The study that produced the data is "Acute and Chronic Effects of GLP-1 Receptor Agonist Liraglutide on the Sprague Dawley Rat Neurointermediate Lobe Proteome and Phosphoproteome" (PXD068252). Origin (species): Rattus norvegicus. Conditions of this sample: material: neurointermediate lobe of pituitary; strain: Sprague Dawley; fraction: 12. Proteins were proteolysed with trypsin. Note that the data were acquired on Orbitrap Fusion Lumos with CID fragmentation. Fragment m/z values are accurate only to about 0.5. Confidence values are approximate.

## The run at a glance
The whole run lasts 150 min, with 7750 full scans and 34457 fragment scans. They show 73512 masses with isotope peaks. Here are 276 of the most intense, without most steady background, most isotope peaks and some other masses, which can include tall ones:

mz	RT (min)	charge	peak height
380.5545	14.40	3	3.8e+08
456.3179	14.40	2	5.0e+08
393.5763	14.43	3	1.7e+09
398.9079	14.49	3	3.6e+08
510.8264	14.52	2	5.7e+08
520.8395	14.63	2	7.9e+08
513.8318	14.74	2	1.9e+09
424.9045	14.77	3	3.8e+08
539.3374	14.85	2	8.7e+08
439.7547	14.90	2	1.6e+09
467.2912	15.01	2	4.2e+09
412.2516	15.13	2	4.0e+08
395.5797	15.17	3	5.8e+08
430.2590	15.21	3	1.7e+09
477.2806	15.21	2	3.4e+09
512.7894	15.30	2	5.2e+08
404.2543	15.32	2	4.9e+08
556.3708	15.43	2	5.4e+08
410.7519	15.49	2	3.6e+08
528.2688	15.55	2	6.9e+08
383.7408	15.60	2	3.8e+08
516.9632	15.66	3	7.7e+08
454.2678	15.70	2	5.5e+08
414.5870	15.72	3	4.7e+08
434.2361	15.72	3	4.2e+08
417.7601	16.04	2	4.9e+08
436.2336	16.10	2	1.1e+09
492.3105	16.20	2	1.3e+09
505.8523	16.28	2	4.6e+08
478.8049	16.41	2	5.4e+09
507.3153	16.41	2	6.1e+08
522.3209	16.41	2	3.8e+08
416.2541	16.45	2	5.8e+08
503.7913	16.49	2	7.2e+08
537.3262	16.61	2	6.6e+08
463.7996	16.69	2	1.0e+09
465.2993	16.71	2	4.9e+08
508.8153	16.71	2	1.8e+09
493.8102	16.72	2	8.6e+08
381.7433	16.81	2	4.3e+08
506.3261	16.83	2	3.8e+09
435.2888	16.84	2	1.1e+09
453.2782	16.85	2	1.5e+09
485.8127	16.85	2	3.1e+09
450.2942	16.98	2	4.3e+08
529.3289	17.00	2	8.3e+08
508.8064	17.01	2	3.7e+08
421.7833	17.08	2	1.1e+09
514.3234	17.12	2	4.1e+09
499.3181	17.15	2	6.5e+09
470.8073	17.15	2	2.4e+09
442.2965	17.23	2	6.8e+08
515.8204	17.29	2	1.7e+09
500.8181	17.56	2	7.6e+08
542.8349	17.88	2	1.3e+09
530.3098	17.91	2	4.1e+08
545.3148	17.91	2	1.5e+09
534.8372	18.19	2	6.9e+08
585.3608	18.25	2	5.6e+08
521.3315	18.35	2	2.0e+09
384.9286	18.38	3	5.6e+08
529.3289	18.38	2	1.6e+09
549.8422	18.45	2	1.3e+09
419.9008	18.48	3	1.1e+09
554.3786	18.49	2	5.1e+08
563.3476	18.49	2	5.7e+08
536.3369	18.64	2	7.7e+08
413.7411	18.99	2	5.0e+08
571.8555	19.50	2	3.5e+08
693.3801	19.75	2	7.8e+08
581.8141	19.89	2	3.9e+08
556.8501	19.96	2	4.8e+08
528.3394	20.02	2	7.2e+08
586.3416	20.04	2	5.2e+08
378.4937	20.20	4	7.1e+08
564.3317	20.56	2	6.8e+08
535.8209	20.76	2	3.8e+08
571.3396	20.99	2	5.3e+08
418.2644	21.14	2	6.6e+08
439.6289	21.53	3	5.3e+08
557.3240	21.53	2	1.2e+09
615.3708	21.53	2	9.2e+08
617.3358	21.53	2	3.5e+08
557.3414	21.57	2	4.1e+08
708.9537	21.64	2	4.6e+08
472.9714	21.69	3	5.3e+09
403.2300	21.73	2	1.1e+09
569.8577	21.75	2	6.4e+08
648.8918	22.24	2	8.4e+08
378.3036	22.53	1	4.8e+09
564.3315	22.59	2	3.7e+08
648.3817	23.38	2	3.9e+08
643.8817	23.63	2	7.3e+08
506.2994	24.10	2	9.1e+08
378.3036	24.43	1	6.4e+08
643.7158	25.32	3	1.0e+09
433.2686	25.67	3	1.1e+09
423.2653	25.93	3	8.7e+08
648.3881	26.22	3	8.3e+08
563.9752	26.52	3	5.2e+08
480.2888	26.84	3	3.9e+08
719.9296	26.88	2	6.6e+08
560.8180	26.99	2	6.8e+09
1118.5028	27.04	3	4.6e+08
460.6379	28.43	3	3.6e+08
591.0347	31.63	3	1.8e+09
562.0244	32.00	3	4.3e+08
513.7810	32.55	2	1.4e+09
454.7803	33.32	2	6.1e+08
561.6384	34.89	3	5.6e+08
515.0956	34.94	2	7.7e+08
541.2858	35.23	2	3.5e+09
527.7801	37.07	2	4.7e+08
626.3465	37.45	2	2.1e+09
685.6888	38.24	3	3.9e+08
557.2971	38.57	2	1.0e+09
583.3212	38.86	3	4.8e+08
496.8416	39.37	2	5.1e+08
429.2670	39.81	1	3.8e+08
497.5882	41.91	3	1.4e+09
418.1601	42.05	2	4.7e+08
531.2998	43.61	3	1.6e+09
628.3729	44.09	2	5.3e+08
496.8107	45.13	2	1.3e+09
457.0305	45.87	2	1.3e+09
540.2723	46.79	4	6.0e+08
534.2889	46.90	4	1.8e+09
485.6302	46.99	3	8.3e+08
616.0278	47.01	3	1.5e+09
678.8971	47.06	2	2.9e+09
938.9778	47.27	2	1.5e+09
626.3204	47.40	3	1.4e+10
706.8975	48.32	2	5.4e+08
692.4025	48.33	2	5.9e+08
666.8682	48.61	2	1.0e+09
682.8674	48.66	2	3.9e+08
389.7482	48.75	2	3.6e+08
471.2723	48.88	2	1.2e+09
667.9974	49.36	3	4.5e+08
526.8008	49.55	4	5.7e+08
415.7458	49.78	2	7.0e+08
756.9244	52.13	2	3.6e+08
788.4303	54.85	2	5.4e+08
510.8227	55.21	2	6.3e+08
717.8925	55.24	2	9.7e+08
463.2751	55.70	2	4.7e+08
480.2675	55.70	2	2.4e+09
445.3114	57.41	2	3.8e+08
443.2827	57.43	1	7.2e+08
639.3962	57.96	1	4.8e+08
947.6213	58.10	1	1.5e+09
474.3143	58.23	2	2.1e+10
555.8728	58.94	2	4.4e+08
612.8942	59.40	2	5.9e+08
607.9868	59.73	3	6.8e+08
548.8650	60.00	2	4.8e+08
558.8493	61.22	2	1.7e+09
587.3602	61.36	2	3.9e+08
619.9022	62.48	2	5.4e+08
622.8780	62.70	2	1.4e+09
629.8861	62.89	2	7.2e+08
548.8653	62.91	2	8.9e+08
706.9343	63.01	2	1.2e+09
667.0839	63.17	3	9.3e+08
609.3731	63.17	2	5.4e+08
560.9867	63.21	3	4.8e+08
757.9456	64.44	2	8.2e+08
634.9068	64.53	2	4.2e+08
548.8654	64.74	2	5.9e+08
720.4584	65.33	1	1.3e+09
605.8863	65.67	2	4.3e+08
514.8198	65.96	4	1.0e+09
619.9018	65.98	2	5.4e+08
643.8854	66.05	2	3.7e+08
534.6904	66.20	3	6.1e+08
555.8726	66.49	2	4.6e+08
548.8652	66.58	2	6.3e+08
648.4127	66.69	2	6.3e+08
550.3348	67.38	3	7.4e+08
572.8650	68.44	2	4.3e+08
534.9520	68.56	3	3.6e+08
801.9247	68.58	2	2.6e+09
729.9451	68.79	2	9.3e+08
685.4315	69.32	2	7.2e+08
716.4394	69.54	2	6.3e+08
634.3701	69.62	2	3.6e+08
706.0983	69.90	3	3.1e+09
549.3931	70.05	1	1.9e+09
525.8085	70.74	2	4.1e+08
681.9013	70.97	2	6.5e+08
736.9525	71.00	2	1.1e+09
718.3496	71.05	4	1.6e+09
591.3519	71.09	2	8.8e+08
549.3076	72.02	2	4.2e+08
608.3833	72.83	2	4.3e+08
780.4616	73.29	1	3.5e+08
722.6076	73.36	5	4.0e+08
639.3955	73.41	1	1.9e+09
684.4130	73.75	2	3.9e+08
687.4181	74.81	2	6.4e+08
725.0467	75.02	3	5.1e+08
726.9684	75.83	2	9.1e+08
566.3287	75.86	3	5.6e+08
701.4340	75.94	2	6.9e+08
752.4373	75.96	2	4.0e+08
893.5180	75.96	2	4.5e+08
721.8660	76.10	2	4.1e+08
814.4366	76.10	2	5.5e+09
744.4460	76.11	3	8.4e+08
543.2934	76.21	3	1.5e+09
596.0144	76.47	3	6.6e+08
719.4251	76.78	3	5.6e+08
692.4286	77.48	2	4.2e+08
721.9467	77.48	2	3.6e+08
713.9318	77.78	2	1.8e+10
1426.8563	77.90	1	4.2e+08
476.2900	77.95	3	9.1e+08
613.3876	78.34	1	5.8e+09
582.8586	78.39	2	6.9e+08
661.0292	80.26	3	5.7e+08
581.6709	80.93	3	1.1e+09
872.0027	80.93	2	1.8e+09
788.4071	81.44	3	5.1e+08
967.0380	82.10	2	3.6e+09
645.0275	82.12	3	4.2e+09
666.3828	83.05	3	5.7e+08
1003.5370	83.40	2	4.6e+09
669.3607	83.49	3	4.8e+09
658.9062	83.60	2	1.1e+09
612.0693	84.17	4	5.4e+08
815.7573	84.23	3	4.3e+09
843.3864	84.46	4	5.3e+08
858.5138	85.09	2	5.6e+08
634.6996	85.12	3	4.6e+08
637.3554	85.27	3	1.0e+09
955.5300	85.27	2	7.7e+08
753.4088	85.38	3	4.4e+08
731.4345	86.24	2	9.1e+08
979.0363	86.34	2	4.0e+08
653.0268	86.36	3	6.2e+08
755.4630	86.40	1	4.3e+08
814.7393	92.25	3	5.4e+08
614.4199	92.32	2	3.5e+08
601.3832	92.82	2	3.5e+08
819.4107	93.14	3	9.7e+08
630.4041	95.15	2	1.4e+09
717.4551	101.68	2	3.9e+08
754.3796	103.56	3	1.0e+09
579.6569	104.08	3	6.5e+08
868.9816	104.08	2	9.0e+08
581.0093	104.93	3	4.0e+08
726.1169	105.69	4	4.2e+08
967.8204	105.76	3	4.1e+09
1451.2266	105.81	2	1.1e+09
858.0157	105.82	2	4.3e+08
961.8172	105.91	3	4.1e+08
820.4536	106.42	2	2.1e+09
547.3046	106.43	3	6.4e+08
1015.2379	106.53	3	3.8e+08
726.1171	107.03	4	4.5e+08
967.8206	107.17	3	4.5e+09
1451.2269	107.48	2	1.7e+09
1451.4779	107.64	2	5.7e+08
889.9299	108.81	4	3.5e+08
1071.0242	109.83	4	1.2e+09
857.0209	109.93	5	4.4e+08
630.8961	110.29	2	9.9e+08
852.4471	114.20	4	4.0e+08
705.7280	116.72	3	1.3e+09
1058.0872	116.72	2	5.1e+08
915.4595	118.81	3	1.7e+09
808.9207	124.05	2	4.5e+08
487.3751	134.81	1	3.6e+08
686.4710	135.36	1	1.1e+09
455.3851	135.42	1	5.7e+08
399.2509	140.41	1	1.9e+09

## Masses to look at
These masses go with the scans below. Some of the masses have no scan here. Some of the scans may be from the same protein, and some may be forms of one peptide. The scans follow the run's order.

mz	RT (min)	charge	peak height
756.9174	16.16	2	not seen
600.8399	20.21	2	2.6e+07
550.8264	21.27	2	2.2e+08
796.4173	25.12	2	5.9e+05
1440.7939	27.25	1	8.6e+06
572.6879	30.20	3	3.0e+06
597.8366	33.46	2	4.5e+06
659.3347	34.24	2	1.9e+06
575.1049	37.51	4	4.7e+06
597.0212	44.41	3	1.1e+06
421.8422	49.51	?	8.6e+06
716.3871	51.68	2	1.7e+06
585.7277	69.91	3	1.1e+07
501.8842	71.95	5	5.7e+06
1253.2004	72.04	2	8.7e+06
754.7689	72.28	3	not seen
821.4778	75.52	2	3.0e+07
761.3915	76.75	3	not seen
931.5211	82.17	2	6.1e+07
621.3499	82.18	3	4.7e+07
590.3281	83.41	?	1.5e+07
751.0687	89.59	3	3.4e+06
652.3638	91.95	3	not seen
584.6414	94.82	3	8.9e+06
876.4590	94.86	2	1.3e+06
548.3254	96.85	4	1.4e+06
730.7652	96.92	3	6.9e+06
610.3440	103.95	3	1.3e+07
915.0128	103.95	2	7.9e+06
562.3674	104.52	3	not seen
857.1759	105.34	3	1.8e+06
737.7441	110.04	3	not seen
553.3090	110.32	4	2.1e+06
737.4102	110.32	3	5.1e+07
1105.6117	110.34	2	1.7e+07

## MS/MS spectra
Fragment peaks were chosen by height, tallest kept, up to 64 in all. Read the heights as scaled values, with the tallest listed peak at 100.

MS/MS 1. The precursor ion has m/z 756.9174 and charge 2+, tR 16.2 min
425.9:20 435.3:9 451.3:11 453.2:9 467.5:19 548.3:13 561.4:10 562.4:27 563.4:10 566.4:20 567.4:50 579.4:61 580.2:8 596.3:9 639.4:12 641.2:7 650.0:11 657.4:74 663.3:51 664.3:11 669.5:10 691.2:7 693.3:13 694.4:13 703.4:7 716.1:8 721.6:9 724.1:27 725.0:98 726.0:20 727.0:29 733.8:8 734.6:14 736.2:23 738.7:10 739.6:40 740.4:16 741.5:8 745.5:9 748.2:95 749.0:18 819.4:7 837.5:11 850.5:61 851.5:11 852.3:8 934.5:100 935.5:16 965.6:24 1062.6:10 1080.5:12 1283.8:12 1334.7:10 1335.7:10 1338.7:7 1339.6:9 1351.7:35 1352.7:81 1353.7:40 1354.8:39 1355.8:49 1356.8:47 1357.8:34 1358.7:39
Sequence: (tmtpro)-NEDRDQK(tmtpro) [0.98]
Identified fragments: 934.5 -> b5, 748.2 -> p-H2O++, 850.5 -> y4, 579.4 -> y2, 663.3 -> b3, 562.4 -> y2-NH3, 965.6 -> y5, 425.9 -> y4++, 935.5 -> b5 isotope, 548.3 -> b2, 694.4 -> y3, 851.5 -> y4 isotope, 451.3 -> y1, 664.3 -> b3 isotope, 561.4 -> y2-H2O, 563.4 -> y2-NH3 isotope, 1062.6 -> b6, 580.2 -> y2 isotope, 819.4 -> b4

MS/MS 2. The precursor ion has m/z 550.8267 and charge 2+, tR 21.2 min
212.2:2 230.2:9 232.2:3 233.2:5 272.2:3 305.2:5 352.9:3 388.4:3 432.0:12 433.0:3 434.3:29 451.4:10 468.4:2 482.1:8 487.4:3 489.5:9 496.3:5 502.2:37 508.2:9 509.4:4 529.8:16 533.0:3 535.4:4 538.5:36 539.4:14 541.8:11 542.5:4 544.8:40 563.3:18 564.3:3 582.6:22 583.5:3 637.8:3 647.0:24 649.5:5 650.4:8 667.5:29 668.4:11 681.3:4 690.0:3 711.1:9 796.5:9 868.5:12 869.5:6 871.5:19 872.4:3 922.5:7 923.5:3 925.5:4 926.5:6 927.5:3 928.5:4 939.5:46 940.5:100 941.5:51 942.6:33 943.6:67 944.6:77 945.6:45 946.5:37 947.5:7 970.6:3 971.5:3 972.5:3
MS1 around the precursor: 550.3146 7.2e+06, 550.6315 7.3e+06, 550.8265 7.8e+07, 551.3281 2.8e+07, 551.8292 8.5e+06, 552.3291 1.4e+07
Sequence: unknown

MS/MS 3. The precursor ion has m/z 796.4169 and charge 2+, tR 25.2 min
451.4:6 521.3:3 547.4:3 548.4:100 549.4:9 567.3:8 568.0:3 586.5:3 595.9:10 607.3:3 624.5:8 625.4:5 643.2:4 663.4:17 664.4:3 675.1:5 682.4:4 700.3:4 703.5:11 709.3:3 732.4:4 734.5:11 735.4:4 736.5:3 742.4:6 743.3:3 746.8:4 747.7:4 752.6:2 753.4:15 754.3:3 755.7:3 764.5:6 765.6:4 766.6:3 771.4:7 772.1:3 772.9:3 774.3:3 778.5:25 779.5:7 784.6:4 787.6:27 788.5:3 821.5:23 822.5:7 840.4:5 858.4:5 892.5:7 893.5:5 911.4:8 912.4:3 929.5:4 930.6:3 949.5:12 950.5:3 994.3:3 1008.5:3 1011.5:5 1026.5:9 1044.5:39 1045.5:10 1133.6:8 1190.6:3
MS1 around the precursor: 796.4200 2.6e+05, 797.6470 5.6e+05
Sequence: VSGTGGPSGASADPK(tmtpro) [0.99]
Identified fragments: 548.4 -> y2, 1044.5 -> b13, 787.6 -> p-H2O++, 821.5 -> y5, 663.4 -> y3, 753.4 -> b10-H2O, 949.5 -> y7, 734.5 -> y4, 703.5 -> y13++, 1045.5 -> b13 isotope, 595.9 -> y10++, 1026.5 -> b13-H2O, 549.4 -> y2 isotope, 911.4 -> b12-H2O, 624.5 -> y11++, 1133.6 -> y9, 822.5 -> y5 isotope, 892.5 -> y6, 771.4 -> b10, 451.4 -> y1, 840.4 -> b11-H2O, 893.5 -> y6 isotope, 858.4 -> b11, 735.4 -> y4 isotope, 643.2 -> b8, 682.4 -> b9-H2O, 700.3 -> b9, 929.5 -> b12, 950.5 -> y7 isotope, 664.4 -> y3 isotope, 754.3 -> b10-H2O isotope, 1190.6 -> y10, 930.6 -> b12 isotope, 912.4 -> b12-H2O isotope

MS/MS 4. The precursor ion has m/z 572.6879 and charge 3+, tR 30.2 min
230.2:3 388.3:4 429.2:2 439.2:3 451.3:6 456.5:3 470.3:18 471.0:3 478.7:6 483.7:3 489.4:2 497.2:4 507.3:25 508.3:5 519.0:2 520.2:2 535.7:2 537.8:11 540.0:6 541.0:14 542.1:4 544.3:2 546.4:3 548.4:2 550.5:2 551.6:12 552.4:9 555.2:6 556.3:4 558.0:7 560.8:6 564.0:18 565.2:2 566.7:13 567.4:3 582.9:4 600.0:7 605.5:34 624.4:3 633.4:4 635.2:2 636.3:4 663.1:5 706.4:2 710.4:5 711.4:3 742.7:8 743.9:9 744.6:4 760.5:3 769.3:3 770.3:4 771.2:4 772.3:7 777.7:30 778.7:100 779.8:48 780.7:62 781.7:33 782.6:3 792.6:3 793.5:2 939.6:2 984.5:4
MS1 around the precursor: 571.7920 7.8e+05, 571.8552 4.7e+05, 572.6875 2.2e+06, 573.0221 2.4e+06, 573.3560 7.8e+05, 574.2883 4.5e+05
Sequence: (tmtpro)-SDK(tmtpro)PQTK(tmtpro) [0.99]
Identified fragments: 605.5 -> y5++, 777.7 -> y4, 507.3 -> b2, 470.3 -> b3++, 566.7 -> p-H2O+++, 451.3 -> y1, 508.3 -> b2 isotope, 663.1 -> y6++, 582.9 -> b5++, 633.4 -> b6++, 519.0 -> b4++, 939.6 -> b3

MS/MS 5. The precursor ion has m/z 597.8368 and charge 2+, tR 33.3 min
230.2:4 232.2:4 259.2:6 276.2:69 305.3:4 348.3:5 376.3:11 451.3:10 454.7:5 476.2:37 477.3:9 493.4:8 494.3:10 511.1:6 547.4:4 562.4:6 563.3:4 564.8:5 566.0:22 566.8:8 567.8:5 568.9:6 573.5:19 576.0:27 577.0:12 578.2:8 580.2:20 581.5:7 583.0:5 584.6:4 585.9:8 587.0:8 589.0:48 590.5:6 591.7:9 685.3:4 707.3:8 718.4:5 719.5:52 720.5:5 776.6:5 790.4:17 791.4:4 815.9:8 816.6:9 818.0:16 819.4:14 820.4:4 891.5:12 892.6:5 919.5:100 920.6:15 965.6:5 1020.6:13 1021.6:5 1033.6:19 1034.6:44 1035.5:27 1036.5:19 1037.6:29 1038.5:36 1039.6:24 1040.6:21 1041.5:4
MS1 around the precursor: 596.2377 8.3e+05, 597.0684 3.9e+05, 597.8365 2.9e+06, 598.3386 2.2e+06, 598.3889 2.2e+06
Sequence: (tmtpro)-ATLEAETR [0.99]
Identified fragments: 919.5 -> b6, 276.2 -> y2, 719.5 -> b4, 589.0 -> p-H2O++, 476.2 -> y4, 790.4 -> b5, 920.6 -> b6 isotope, 819.4 -> y7, 1020.6 -> b7, 891.5 -> a6, 376.3 -> b1, 477.3 -> b2, 590.5 -> b3, 259.2 -> y2-NH3, 562.4 -> a3, 348.3 -> a1, 720.5 -> b4 isotope, 1021.6 -> b7 isotope, 718.4 -> y6, 820.4 -> y7 isotope, 791.4 -> b5 isotope

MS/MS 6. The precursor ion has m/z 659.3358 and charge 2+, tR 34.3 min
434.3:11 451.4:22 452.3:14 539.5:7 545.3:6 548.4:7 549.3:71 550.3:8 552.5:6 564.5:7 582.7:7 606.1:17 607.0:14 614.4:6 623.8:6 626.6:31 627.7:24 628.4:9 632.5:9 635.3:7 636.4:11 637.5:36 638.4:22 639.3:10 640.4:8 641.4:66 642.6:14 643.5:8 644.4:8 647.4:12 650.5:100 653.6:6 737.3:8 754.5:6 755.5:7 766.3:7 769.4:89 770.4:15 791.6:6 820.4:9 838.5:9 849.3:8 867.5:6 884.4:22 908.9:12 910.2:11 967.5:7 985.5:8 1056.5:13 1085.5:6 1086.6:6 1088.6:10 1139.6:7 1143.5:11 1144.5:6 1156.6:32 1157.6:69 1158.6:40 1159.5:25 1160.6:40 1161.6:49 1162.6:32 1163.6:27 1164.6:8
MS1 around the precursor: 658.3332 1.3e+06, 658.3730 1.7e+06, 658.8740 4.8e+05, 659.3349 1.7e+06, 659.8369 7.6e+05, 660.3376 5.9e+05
Sequence: (tmtpro)-EDSTTFASR [0.99]
Identified fragments: 650.5 -> p-H2O++, 769.4 -> y7, 549.3 -> b2, 884.4 -> y8, 770.4 -> y7 isotope, 1056.5 -> b7, 636.4 -> b3, 1143.5 -> b8, 434.3 -> b1, 838.5 -> b5, 820.4 -> b5-H2O, 550.3 -> b2 isotope, 985.5 -> b6, 737.3 -> b4, 967.5 -> b6-H2O, 867.5 -> y8-NH3, 1144.5 -> b8 isotope

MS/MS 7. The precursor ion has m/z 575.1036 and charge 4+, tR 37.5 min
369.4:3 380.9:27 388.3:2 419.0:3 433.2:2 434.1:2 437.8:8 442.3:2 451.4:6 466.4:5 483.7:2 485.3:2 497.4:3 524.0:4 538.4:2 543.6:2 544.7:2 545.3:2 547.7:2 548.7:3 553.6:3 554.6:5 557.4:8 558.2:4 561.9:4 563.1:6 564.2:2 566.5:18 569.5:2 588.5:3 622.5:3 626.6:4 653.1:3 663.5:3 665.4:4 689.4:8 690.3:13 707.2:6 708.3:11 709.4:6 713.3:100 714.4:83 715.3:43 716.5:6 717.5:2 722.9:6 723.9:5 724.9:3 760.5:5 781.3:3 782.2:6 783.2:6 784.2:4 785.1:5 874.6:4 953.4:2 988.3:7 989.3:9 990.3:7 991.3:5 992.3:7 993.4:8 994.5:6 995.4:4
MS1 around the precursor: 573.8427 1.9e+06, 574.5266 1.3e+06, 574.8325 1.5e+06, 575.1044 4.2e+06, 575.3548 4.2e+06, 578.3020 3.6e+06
Sequence: (tmtpro)-K(tmtpro)QQEEYK(tmtpro)K(tmtpro) [0.90]
Identified fragments: 451.4 -> y1

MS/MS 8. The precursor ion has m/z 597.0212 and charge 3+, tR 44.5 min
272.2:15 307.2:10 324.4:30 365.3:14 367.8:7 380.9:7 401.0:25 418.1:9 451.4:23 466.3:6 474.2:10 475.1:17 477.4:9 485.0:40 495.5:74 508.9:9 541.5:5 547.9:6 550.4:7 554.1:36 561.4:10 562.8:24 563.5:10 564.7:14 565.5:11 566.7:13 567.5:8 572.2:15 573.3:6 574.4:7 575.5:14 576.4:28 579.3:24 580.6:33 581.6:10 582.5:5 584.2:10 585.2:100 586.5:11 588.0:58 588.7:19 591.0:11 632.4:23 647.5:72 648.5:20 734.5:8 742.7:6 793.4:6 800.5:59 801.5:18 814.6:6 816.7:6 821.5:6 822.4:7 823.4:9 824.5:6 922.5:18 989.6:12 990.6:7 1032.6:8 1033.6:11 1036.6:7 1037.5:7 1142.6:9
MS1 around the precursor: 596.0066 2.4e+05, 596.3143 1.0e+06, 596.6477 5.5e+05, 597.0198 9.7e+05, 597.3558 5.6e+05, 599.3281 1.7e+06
Sequence: (tmtpro)-AQQPAPASSPVK(tmtpro) [0.99]
Identified fragments: 495.5 -> y7++, 647.5 -> y3, 800.5 -> b5, 485.0 -> b7++, 324.4 -> y3++, 579.3 -> y9++, 632.4 -> b3, 451.4 -> y1, 648.5 -> y3 isotope, 801.5 -> b5 isotope, 572.2 -> b9++, 989.6 -> y7, 1142.6 -> b9, 734.5 -> y4, 1037.5 -> b8-H2O, 550.4 -> y2, 990.6 -> y7 isotope, 367.8 -> y4++, 821.5 -> y5

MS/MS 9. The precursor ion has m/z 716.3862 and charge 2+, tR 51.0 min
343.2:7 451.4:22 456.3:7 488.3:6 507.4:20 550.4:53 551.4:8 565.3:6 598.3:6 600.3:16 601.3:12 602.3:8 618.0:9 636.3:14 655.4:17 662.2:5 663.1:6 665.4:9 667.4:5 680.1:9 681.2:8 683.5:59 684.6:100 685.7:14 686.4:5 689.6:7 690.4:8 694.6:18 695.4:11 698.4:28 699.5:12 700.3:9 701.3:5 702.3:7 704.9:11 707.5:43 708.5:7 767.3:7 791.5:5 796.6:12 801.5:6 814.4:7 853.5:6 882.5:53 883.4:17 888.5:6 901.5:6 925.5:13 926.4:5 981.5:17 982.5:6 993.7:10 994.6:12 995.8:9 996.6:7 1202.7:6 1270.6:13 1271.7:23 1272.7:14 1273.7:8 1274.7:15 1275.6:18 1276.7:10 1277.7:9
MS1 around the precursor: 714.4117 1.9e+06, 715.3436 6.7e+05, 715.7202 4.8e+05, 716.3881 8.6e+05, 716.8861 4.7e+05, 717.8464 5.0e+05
Sequence: (tmtpro)-SDEMDVK(tmtpro) [0.99]
Identified fragments: 550.4 -> y2, 882.5 -> b5, 707.5 -> p-H2O++, 451.4 -> y1, 507.4 -> b2, 883.4 -> b5 isotope, 981.5 -> b6, 636.3 -> b3, 925.5 -> y5, 796.6 -> y4, 665.4 -> y3, 551.4 -> y2 isotope, 767.3 -> b4, 982.5 -> b6 isotope, 926.4 -> y5 isotope

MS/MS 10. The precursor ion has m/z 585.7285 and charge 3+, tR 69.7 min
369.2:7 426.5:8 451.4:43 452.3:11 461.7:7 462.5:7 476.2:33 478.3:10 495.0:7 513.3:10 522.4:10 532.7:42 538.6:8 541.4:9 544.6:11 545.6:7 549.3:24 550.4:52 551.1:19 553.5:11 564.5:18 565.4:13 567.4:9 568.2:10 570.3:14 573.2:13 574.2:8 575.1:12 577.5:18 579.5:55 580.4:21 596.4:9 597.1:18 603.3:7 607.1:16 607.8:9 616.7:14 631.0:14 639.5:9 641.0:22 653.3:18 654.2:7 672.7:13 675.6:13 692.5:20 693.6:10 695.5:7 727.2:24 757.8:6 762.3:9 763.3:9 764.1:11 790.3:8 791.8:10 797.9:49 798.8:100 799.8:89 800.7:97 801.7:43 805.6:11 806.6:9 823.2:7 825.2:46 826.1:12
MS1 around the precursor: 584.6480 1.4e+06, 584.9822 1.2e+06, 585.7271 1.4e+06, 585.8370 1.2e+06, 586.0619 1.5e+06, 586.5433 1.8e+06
Sequence: (tmtpro)-K(tmtpro)NVLQLK(tmtpro) [0.98]
Identified fragments: 451.4 -> y1, 532.7 -> b4++, 476.2 -> b3++, 692.5 -> y3, 564.5 -> y2, 653.3 -> b6++, 805.6 -> y4, 452.3 -> y1 isotope, 693.6 -> y3 isotope, 596.4 -> b5++, 426.5 -> b2++

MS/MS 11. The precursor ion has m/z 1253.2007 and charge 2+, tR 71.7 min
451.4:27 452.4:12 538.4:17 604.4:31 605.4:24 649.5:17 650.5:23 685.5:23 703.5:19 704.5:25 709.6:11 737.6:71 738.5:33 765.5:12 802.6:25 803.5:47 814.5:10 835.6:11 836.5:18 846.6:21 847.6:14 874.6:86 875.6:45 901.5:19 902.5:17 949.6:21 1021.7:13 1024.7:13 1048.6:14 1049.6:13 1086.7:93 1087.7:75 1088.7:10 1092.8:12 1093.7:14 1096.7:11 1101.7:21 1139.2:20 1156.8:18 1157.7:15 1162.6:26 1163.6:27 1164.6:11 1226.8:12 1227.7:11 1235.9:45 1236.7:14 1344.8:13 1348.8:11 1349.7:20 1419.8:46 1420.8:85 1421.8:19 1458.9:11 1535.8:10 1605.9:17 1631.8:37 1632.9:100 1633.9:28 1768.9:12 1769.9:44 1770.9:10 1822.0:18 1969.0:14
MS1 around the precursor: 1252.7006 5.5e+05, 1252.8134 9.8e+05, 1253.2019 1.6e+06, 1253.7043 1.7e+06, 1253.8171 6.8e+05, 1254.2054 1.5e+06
Sequence: (tmtpro)-K(tmtpro)HPDASVNFSEFSK(tmtpro) [0.99]
Identified fragments: 1086.7 -> b4, 874.6 -> b2, 1087.7 -> b4 isotope, 737.6 -> b1, 1419.8 -> y10, 875.6 -> b2 isotope, 1631.8 -> y12, 738.5 -> b1 isotope, 451.4 -> y1, 1162.6 -> y7, 685.5 -> y3, 846.6 -> a2, 901.5 -> y5, 538.4 -> y2, 1157.7 -> b5, 1048.6 -> y6, 1768.9 -> y13, 1226.8 -> b6-H2O, 1348.8 -> y9, 709.6 -> a1, 814.5 -> y4

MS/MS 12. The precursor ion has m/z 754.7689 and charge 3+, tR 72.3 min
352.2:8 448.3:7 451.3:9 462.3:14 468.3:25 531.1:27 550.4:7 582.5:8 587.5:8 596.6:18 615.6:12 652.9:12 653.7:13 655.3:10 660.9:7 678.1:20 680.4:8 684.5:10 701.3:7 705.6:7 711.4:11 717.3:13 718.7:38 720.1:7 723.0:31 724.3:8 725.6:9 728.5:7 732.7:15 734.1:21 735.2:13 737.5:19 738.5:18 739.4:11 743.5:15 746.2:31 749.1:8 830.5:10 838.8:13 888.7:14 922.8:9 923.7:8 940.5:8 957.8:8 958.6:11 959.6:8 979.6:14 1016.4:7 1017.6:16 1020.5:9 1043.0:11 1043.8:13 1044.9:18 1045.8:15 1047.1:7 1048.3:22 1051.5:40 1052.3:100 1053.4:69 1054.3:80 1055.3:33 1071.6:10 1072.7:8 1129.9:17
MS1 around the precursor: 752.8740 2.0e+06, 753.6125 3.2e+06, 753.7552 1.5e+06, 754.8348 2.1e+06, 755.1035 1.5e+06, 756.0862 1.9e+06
Sequence: (tmtpro)-GK(tmtpro)EHMIQNEVSILR [0.99]
Identified fragments: 531.1 -> b4++, 1044.9 -> b13++, 596.6 -> b5++, 462.3 -> b3++, 838.8 -> b9++, 717.3 -> b7++, 652.9 -> b6++, 958.6 -> y8, 1071.6 -> y9, 830.5 -> y7, 1072.7 -> y9 isotope, 587.5 -> y5, 959.6 -> y8 isotope

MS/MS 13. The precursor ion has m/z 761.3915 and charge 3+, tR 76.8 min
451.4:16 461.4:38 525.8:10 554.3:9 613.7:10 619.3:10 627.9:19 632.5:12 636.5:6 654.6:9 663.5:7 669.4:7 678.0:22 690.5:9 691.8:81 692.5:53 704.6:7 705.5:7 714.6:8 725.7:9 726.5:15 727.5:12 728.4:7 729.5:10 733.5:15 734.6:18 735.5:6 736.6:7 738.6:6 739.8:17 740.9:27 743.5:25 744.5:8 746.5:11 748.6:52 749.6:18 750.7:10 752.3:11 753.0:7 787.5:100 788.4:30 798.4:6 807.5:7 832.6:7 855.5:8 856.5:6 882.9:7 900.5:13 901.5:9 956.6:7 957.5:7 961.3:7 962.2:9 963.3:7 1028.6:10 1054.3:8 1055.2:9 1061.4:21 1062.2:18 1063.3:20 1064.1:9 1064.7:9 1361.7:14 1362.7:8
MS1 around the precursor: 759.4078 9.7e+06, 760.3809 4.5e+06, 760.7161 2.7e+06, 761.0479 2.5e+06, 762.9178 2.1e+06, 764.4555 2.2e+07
Sequence: (tmtpro)-REESDEGFQIPATITER [0.99]
Identified fragments: 787.5 -> y7, 691.8 -> b9++, 748.6 -> b10++, 461.4 -> b1 or b5++, 788.4 -> y7 isotope, 627.9 -> b8++, 1361.7 -> y12, 900.5 -> y8, 525.8 -> b6++, 1028.6 -> y9, 619.3 -> y5, 901.5 -> y8 isotope, 690.5 -> y6, 554.3 -> b7++, 1362.7 -> y12 isotope, 882.9 -> b13++, 832.6 -> b12++

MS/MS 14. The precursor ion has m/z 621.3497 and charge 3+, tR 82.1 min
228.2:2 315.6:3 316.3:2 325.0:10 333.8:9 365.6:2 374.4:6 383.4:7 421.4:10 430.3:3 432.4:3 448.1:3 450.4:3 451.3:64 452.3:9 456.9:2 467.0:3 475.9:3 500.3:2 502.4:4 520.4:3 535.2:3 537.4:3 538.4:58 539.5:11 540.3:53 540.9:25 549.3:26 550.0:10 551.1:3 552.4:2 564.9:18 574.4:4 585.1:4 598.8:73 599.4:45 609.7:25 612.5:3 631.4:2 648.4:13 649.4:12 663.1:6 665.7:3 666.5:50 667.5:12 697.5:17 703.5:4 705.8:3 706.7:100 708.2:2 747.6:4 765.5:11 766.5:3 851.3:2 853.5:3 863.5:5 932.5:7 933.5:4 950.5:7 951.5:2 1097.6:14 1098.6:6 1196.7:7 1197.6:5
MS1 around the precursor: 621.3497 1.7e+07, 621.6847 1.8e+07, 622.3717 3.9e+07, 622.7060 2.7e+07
Sequence: (tmtpro)-GVIEC(cam)SFVQSK(tmtpro) [0.99]
Identified fragments: 706.7 -> b10++, 598.8 -> b8++, 451.3 -> y1, 538.4 -> y2, 540.3 -> b7-H2O++, 666.5 -> y3, 549.3 -> b7++, 697.5 -> b10-H2O++, 1097.6 -> b7, 648.4 -> y3-H2O, 667.5 -> y3 isotope, 765.5 -> y4, 539.5 -> y2 isotope, 333.8 -> y3++, 452.3 -> y1 isotope, 383.4 -> y4++, 932.5 -> b6-H2O, 950.5 -> b6, 1196.7 -> b8, 663.1 -> b9++, 1098.6 -> b7 isotope, 1197.6 -> b8 isotope, 863.5 -> b5, 574.4 -> b3, 747.6 -> y4-H2O, 703.5 -> b4, 933.5 -> b6-H2O isotope, 475.9 -> b6++, 432.4 -> b5++, 766.5 -> y4 isotope, 520.4 -> y2-H2O, 951.5 -> b6 isotope, 456.9 -> y5++, 500.3 -> y6++

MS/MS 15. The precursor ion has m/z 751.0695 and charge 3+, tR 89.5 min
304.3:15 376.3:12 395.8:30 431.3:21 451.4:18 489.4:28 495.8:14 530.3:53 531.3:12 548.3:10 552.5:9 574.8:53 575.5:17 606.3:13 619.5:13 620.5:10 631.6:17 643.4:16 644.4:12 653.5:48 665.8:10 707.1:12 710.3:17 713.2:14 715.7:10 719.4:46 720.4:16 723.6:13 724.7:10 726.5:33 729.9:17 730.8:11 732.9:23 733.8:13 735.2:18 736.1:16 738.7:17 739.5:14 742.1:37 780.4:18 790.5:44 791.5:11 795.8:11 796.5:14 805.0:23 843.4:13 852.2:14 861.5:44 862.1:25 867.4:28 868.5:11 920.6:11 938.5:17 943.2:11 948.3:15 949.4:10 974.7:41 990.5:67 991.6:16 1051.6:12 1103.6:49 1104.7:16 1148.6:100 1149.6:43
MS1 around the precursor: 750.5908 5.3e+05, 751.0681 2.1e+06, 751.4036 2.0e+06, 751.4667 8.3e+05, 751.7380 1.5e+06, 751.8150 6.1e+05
Sequence: (tmtpro)-EDGIAAEIPLASHIPEER [0.99]
Identified fragments: 1148.6 -> y10, 990.5 -> b7, 574.8 -> y10++, 530.3 -> y4, 1103.6 -> b8, 719.4 -> b4, 861.5 -> b6 or b14++, 790.5 -> b5, 1149.6 -> y10 isotope, 974.7 -> b16++, 867.4 -> y7, 805.0 -> b13++, 780.4 -> y6, 631.6 -> y11++, 938.5 -> y8, 991.6 -> b7 isotope, 1104.7 -> b8 isotope, 643.4 -> y5, 720.4 -> b4 isotope, 304.3 -> y2, 852.2 -> y16++, 606.3 -> b3, 1051.6 -> y9, 868.5 -> y7 isotope, 791.5 -> b5 isotope

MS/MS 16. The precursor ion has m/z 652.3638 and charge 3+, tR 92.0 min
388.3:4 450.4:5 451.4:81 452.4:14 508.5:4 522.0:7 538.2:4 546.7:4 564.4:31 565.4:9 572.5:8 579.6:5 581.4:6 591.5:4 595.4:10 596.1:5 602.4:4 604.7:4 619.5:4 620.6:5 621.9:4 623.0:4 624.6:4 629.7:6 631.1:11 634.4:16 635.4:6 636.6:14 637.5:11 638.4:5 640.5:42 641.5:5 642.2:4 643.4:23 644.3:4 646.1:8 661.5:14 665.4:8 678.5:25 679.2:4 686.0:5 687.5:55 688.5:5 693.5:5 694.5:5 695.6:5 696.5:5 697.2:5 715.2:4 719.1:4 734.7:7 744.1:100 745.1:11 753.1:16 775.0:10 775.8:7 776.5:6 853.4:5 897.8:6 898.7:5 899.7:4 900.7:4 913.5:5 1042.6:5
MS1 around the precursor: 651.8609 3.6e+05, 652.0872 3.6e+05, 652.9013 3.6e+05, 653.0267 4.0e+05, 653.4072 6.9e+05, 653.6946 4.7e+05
Sequence: (tmtpro)-GYQPYEFTTLK(tmtpro) [0.95]
Identified fragments: 744.1 -> b10-H2O++, 451.4 -> y1, 687.5 -> b9-H2O++, 564.4 -> y2, 753.1 -> b10++, 452.4 -> y1 isotope, 595.4 -> b7++, 565.4 -> y2 isotope, 665.4 -> y3, 646.1 -> b8++

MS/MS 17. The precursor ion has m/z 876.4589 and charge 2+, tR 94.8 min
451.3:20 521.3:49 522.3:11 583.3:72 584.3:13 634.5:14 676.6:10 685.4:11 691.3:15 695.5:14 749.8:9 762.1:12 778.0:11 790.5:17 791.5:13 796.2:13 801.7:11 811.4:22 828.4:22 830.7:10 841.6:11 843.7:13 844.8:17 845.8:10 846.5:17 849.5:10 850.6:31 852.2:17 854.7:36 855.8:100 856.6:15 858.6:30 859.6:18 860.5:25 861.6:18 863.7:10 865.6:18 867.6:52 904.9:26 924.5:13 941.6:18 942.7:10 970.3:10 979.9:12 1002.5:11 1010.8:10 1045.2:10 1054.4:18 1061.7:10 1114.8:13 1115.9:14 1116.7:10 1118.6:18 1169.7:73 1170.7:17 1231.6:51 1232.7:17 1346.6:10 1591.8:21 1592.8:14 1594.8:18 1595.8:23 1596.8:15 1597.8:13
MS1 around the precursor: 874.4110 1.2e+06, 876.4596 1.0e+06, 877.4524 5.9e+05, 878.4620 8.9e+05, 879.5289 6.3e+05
Sequence: (tmtpro)-TDLGHILDFTC(cam)R [0.99]
Identified fragments: 1169.7 -> b8, 583.3 -> y4, 867.6 -> p-H2O++, 1231.6 -> y10, 521.3 -> b2, 811.4 -> y6, 828.4 -> b5, 941.6 -> b6, 1118.6 -> y9, 1170.7 -> b8 isotope, 1232.7 -> y10 isotope, 691.3 -> b4, 634.5 -> b3, 584.3 -> y4 isotope, 924.5 -> y7, 522.3 -> b2 isotope, 942.7 -> b6 isotope, 1346.6 -> y11

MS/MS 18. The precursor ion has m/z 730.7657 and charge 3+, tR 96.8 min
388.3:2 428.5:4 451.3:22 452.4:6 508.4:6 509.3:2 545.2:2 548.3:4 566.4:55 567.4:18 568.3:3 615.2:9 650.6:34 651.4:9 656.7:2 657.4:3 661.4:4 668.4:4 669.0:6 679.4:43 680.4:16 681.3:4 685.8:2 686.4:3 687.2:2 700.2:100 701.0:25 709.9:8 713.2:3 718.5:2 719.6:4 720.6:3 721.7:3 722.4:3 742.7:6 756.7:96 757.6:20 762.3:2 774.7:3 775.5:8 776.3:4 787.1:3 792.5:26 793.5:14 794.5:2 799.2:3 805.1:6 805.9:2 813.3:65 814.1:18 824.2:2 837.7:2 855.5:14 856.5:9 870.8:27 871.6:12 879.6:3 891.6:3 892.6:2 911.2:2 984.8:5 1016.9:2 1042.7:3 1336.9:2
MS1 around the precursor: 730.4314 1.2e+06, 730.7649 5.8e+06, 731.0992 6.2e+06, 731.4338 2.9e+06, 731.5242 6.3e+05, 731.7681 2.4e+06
Sequence: (tmtpro)-LHGSGVPFEAVILDK(tmtpro) [0.99]
Identified fragments: 700.2 -> b11++, 756.7 -> b12++, 813.3 -> b13++, 566.4 -> y2, 679.4 -> y3, 650.6 -> b10++, 870.8 -> b14++, 792.5 -> y4, 451.3 -> y1, 567.4 -> y2 isotope, 680.4 -> y3 isotope, 793.5 -> y4 isotope, 855.5 -> b6, 856.5 -> b6 isotope, 615.2 -> b9++, 775.5 -> y4-NH3, 452.4 -> y1 isotope, 661.4 -> y3-H2O, 668.4 -> y9++, 891.6 -> y5, 892.6 -> y5 isotope

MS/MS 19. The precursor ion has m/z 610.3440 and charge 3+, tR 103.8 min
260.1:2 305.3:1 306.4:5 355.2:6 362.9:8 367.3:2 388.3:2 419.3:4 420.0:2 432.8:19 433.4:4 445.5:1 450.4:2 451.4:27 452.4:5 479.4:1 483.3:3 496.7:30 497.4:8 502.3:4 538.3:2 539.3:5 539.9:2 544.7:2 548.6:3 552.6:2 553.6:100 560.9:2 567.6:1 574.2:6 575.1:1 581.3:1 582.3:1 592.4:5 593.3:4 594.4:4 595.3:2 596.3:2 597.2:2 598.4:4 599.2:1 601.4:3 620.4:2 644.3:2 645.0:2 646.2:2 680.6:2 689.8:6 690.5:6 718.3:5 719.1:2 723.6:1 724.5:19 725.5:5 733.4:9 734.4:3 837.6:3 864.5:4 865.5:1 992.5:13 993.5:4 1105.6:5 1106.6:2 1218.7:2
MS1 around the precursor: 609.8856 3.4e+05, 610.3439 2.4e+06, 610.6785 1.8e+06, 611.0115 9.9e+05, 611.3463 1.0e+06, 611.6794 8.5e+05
Sequence: (tmtpro)-GEELMQILC(cam)K(tmtpro) [0.99]
Identified fragments: 553.6 -> b7++, 496.7 -> b6++, 451.4 -> y1, 724.5 -> y3, 432.8 -> b5++, 992.5 -> b6, 733.4 -> b4, 362.9 -> y3++, 689.8 -> b9++, 592.4 -> a3, 1105.6 -> b7, 306.4 -> y2++, 452.4 -> y1 isotope, 993.5 -> b6 isotope, 864.5 -> b5, 419.3 -> y4++, 837.6 -> y4, 483.3 -> y5++, 1106.6 -> b7 isotope, 1218.7 -> b8, 865.5 -> b5 isotope

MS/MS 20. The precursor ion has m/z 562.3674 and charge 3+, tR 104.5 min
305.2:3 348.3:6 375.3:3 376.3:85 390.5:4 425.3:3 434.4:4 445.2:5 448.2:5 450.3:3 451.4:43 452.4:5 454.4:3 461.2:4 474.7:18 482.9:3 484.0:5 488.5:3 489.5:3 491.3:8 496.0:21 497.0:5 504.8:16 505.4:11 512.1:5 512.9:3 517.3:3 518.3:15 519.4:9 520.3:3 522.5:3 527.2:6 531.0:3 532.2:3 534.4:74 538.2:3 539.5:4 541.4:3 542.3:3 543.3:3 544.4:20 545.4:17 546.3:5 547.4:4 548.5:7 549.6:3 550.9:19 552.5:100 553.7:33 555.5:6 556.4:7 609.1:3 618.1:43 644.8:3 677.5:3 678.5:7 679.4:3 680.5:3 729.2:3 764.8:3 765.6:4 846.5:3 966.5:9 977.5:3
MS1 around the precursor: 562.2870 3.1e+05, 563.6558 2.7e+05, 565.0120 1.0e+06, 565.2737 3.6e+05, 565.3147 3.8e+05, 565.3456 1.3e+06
Sequence: (tmtpro)-LYVVQTLIK(tmtpro) [0.45] / none of these [0.55]
Identified fragments: 552.5 -> b7-H2O++, 618.1 -> b8++, 451.4 -> y1, 496.0 -> b6-H2O++, 544.4 -> y7-NH3++ or y7-H2O++, 504.8 -> b6++, 452.4 -> y1 isotope, 677.5 -> y3, 680.5 -> b3

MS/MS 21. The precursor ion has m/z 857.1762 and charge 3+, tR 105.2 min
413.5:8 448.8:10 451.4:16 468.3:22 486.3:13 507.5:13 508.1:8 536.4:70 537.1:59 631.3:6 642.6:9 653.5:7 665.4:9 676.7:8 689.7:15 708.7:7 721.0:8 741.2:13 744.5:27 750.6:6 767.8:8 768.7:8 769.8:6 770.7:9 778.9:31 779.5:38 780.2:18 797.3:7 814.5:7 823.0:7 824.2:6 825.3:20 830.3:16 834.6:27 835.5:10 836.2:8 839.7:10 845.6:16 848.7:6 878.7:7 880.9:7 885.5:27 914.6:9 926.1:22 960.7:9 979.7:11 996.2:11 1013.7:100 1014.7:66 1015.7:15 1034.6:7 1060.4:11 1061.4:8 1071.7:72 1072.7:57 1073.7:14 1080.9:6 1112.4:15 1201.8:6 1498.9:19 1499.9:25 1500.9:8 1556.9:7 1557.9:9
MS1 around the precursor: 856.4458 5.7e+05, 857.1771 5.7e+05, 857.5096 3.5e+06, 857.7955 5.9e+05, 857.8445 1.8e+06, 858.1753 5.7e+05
Sequence: (tmtpro)-PLLQSAVPATSEPPVLDVK(tmtpro) [0.75] / none of these [0.25]
Identified fragments: 1013.7 -> b7, 1071.7 -> y7, 536.4 -> y7++, 1014.7 -> b7 isotope, 1072.7 -> y7 isotope, 778.9 -> y12++, 1498.9 -> b12, 451.4 -> y1, 741.2 -> b12-H2O++, 507.5 -> b7++, 1060.4 -> b18++, 665.4 -> y3, 1557.9 -> y12 isotope, 914.6 -> b6, 676.7 -> b11-H2O++, 1556.9 -> y12

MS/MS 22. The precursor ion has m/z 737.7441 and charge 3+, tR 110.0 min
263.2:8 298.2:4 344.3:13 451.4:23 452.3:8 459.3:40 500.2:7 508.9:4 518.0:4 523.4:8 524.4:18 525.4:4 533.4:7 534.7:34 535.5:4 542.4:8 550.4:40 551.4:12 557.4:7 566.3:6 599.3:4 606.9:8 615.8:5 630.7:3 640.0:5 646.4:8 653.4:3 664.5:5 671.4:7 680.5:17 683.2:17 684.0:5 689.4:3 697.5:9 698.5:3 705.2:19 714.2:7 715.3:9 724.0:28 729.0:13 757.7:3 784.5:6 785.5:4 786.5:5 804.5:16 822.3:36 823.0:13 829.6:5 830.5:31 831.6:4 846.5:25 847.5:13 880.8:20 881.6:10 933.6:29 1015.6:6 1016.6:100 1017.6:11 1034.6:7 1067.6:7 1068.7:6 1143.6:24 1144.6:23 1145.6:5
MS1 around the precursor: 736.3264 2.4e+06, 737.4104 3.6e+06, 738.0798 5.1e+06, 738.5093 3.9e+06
Sequence: (tmtpro)-FAPPEPAEPWSFVK(tmtpro) picked at isotope +1 [0.99]
Identified fragments: 550.4 -> y2, 822.3 -> b12-H2O++, 534.7 -> y6++, 846.5 -> b5, 1143.6 -> b8, 451.4 -> y1, 880.8 -> b13++, 683.2 -> y9++, 680.5 -> y3-NH3, 847.5 -> b5 isotope, 551.4 -> y2 isotope, 697.5 -> y3, 523.4 -> b2, 1067.6 -> y6, 533.4 -> y2-NH3, 784.5 -> y4, 1068.7 -> y6 isotope, 785.5 -> y4 isotope, 698.5 -> y3 isotope

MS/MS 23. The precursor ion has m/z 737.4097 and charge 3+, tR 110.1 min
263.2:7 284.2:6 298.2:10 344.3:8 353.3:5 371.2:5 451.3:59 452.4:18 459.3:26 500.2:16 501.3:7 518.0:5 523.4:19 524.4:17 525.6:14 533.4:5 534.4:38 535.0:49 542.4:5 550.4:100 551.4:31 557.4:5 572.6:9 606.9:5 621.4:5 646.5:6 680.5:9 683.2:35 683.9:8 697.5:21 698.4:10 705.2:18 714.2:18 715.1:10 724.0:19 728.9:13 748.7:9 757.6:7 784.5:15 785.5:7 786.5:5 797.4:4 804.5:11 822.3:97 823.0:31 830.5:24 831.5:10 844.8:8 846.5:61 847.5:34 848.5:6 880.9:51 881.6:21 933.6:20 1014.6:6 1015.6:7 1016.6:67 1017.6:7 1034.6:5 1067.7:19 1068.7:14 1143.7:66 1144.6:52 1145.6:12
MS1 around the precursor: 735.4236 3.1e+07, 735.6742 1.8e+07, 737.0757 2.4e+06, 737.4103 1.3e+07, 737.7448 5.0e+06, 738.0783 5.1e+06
Sequence: (tmtpro)-FAPPEPAEPWSFVK(tmtpro) [0.99]
Identified fragments: 550.4 -> y2, 822.3 -> b12-H2O++, 1143.7 -> b8, 846.5 -> b5, 451.3 -> y1, 1144.6 -> b8 isotope, 880.9 -> b13++, 534.4 -> y6++, 683.2 -> y9++, 847.5 -> b5 isotope, 551.4 -> y2 isotope, 697.5 -> y3, 1067.7 -> y6, 523.4 -> b2, 714.2 -> b10++, 784.5 -> y4, 1068.7 -> y6 isotope, 698.4 -> y3 isotope, 572.6 -> b8++, 748.7 -> b11-H2O++, 680.5 -> y3-NH3, 844.8 -> y12++, 757.6 -> b11++, 785.5 -> y4 isotope, 1014.6 -> b7, 533.4 -> y2-NH3

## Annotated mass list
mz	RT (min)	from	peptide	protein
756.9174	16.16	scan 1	(tmtpro)-NEDRDQK(tmtpro)	Ccar1
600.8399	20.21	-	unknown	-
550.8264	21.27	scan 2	unknown	-
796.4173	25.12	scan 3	VSGTGGPSGASADPK(tmtpro)	Clstn3
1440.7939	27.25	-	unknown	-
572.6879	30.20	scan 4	(tmtpro)-SDK(tmtpro)PQTK(tmtpro)	Tcf4
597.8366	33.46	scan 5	(tmtpro)-ATLEAETR	Dsp
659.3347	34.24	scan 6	(tmtpro)-EDSTTFASR	Lmo7
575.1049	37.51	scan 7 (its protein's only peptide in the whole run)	(tmtpro)-K(tmtpro)QQEEYK(tmtpro)K(tmtpro)	Uba5 (rests on one peptide)
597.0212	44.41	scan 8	(tmtpro)-AQQPAPASSPVK(tmtpro)	Mrtfa
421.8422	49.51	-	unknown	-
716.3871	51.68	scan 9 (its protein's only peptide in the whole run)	(tmtpro)-SDEMDVK(tmtpro)	RCG25793 (A6I1L2) (rests on one peptide)
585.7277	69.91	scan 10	(tmtpro)-K(tmtpro)NVLQLK(tmtpro)	Mrtfa
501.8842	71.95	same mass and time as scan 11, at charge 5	(tmtpro)-K(tmtpro)HPDASVNFSEFSK(tmtpro)	Hmgb1
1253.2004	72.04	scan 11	(tmtpro)-K(tmtpro)HPDASVNFSEFSK(tmtpro)	Hmgb1
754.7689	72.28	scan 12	(tmtpro)-GK(tmtpro)EHMIQNEVSILR	Dclk1
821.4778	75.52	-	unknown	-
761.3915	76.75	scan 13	(tmtpro)-REESDEGFQIPATITER	Dclk1
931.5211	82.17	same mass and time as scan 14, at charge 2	(tmtpro)-GVIEC(cam)SFVQSK(tmtpro)	Mdh2
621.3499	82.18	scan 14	(tmtpro)-GVIEC(cam)SFVQSK(tmtpro)	Mdh2
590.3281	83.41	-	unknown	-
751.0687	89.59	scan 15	(tmtpro)-EDGIAAEIPLASHIPEER	Lmo7
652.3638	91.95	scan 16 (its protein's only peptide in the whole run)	(tmtpro)-GYQPYEFTTLK(tmtpro)	Ica1 (rests on one peptide)
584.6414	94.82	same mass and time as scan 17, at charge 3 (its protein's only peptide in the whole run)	(tmtpro)-TDLGHILDFTC(cam)R	Nisch (rests on one peptide)
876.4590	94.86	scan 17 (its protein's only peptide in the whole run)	(tmtpro)-TDLGHILDFTC(cam)R	Nisch (rests on one peptide)
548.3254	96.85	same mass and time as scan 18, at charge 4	(tmtpro)-LHGSGVPFEAVILDK(tmtpro)	a variant or close relative of Clstn3
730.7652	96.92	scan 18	(tmtpro)-LHGSGVPFEAVILDK(tmtpro)	a variant or close relative of Clstn3
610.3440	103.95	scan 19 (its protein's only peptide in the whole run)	(tmtpro)-GEELMQILC(cam)K(tmtpro)	Cd34 (rests on one peptide)
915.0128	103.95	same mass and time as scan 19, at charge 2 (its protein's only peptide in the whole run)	(tmtpro)-GEELMQILC(cam)K(tmtpro)	Cd34 (rests on one peptide)
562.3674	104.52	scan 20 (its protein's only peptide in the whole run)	(tmtpro)-LYVVQTLIK(tmtpro) (only a guess)	Lrrc8d, if the peptide is right (rests on one peptide)
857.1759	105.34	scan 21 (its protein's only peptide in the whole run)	(tmtpro)-PLLQSAVPATSEPPVLDVK(tmtpro) (uncertain)	Uqcrfs1, if the peptide is right (rests on one peptide)
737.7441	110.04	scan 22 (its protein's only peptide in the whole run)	(tmtpro)-FAPPEPAEPWSFVK(tmtpro) picked at isotope +1	Ces1c (rests on one peptide)
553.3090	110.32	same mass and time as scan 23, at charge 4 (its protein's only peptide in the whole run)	(tmtpro)-FAPPEPAEPWSFVK(tmtpro)	Ces1c (rests on one peptide)
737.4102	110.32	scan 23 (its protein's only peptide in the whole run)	(tmtpro)-FAPPEPAEPWSFVK(tmtpro)	Ces1c (rests on one peptide)
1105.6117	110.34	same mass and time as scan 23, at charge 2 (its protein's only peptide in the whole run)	(tmtpro)-FAPPEPAEPWSFVK(tmtpro)	Ces1c (rests on one peptide)

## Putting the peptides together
- Scans 3 and 18: 2 peptides of Calsyntenin-3 (Clstn3, Q8R553) or of its close relatives.
- Scans 6 and 15: 2 peptides of LIM domain 7 (Lmo7, A0ABK0LP56). These scans cover residues 791-817 of its 1729 residues.
- Scans 8 and 10: 2 peptides of Myocardin related transcription factor A (Mrtfa, A0A0G2JXC5). These scans cover residues 89-95 and 673-684 of its 1038 residues.
- Scans 12 and 13: 2 peptides of Serine/threonine-protein kinase DCLK1 (Dclk1, A0A8I5ZWQ8). These scans cover residues 389-405 and 444-457 of its 756 residues.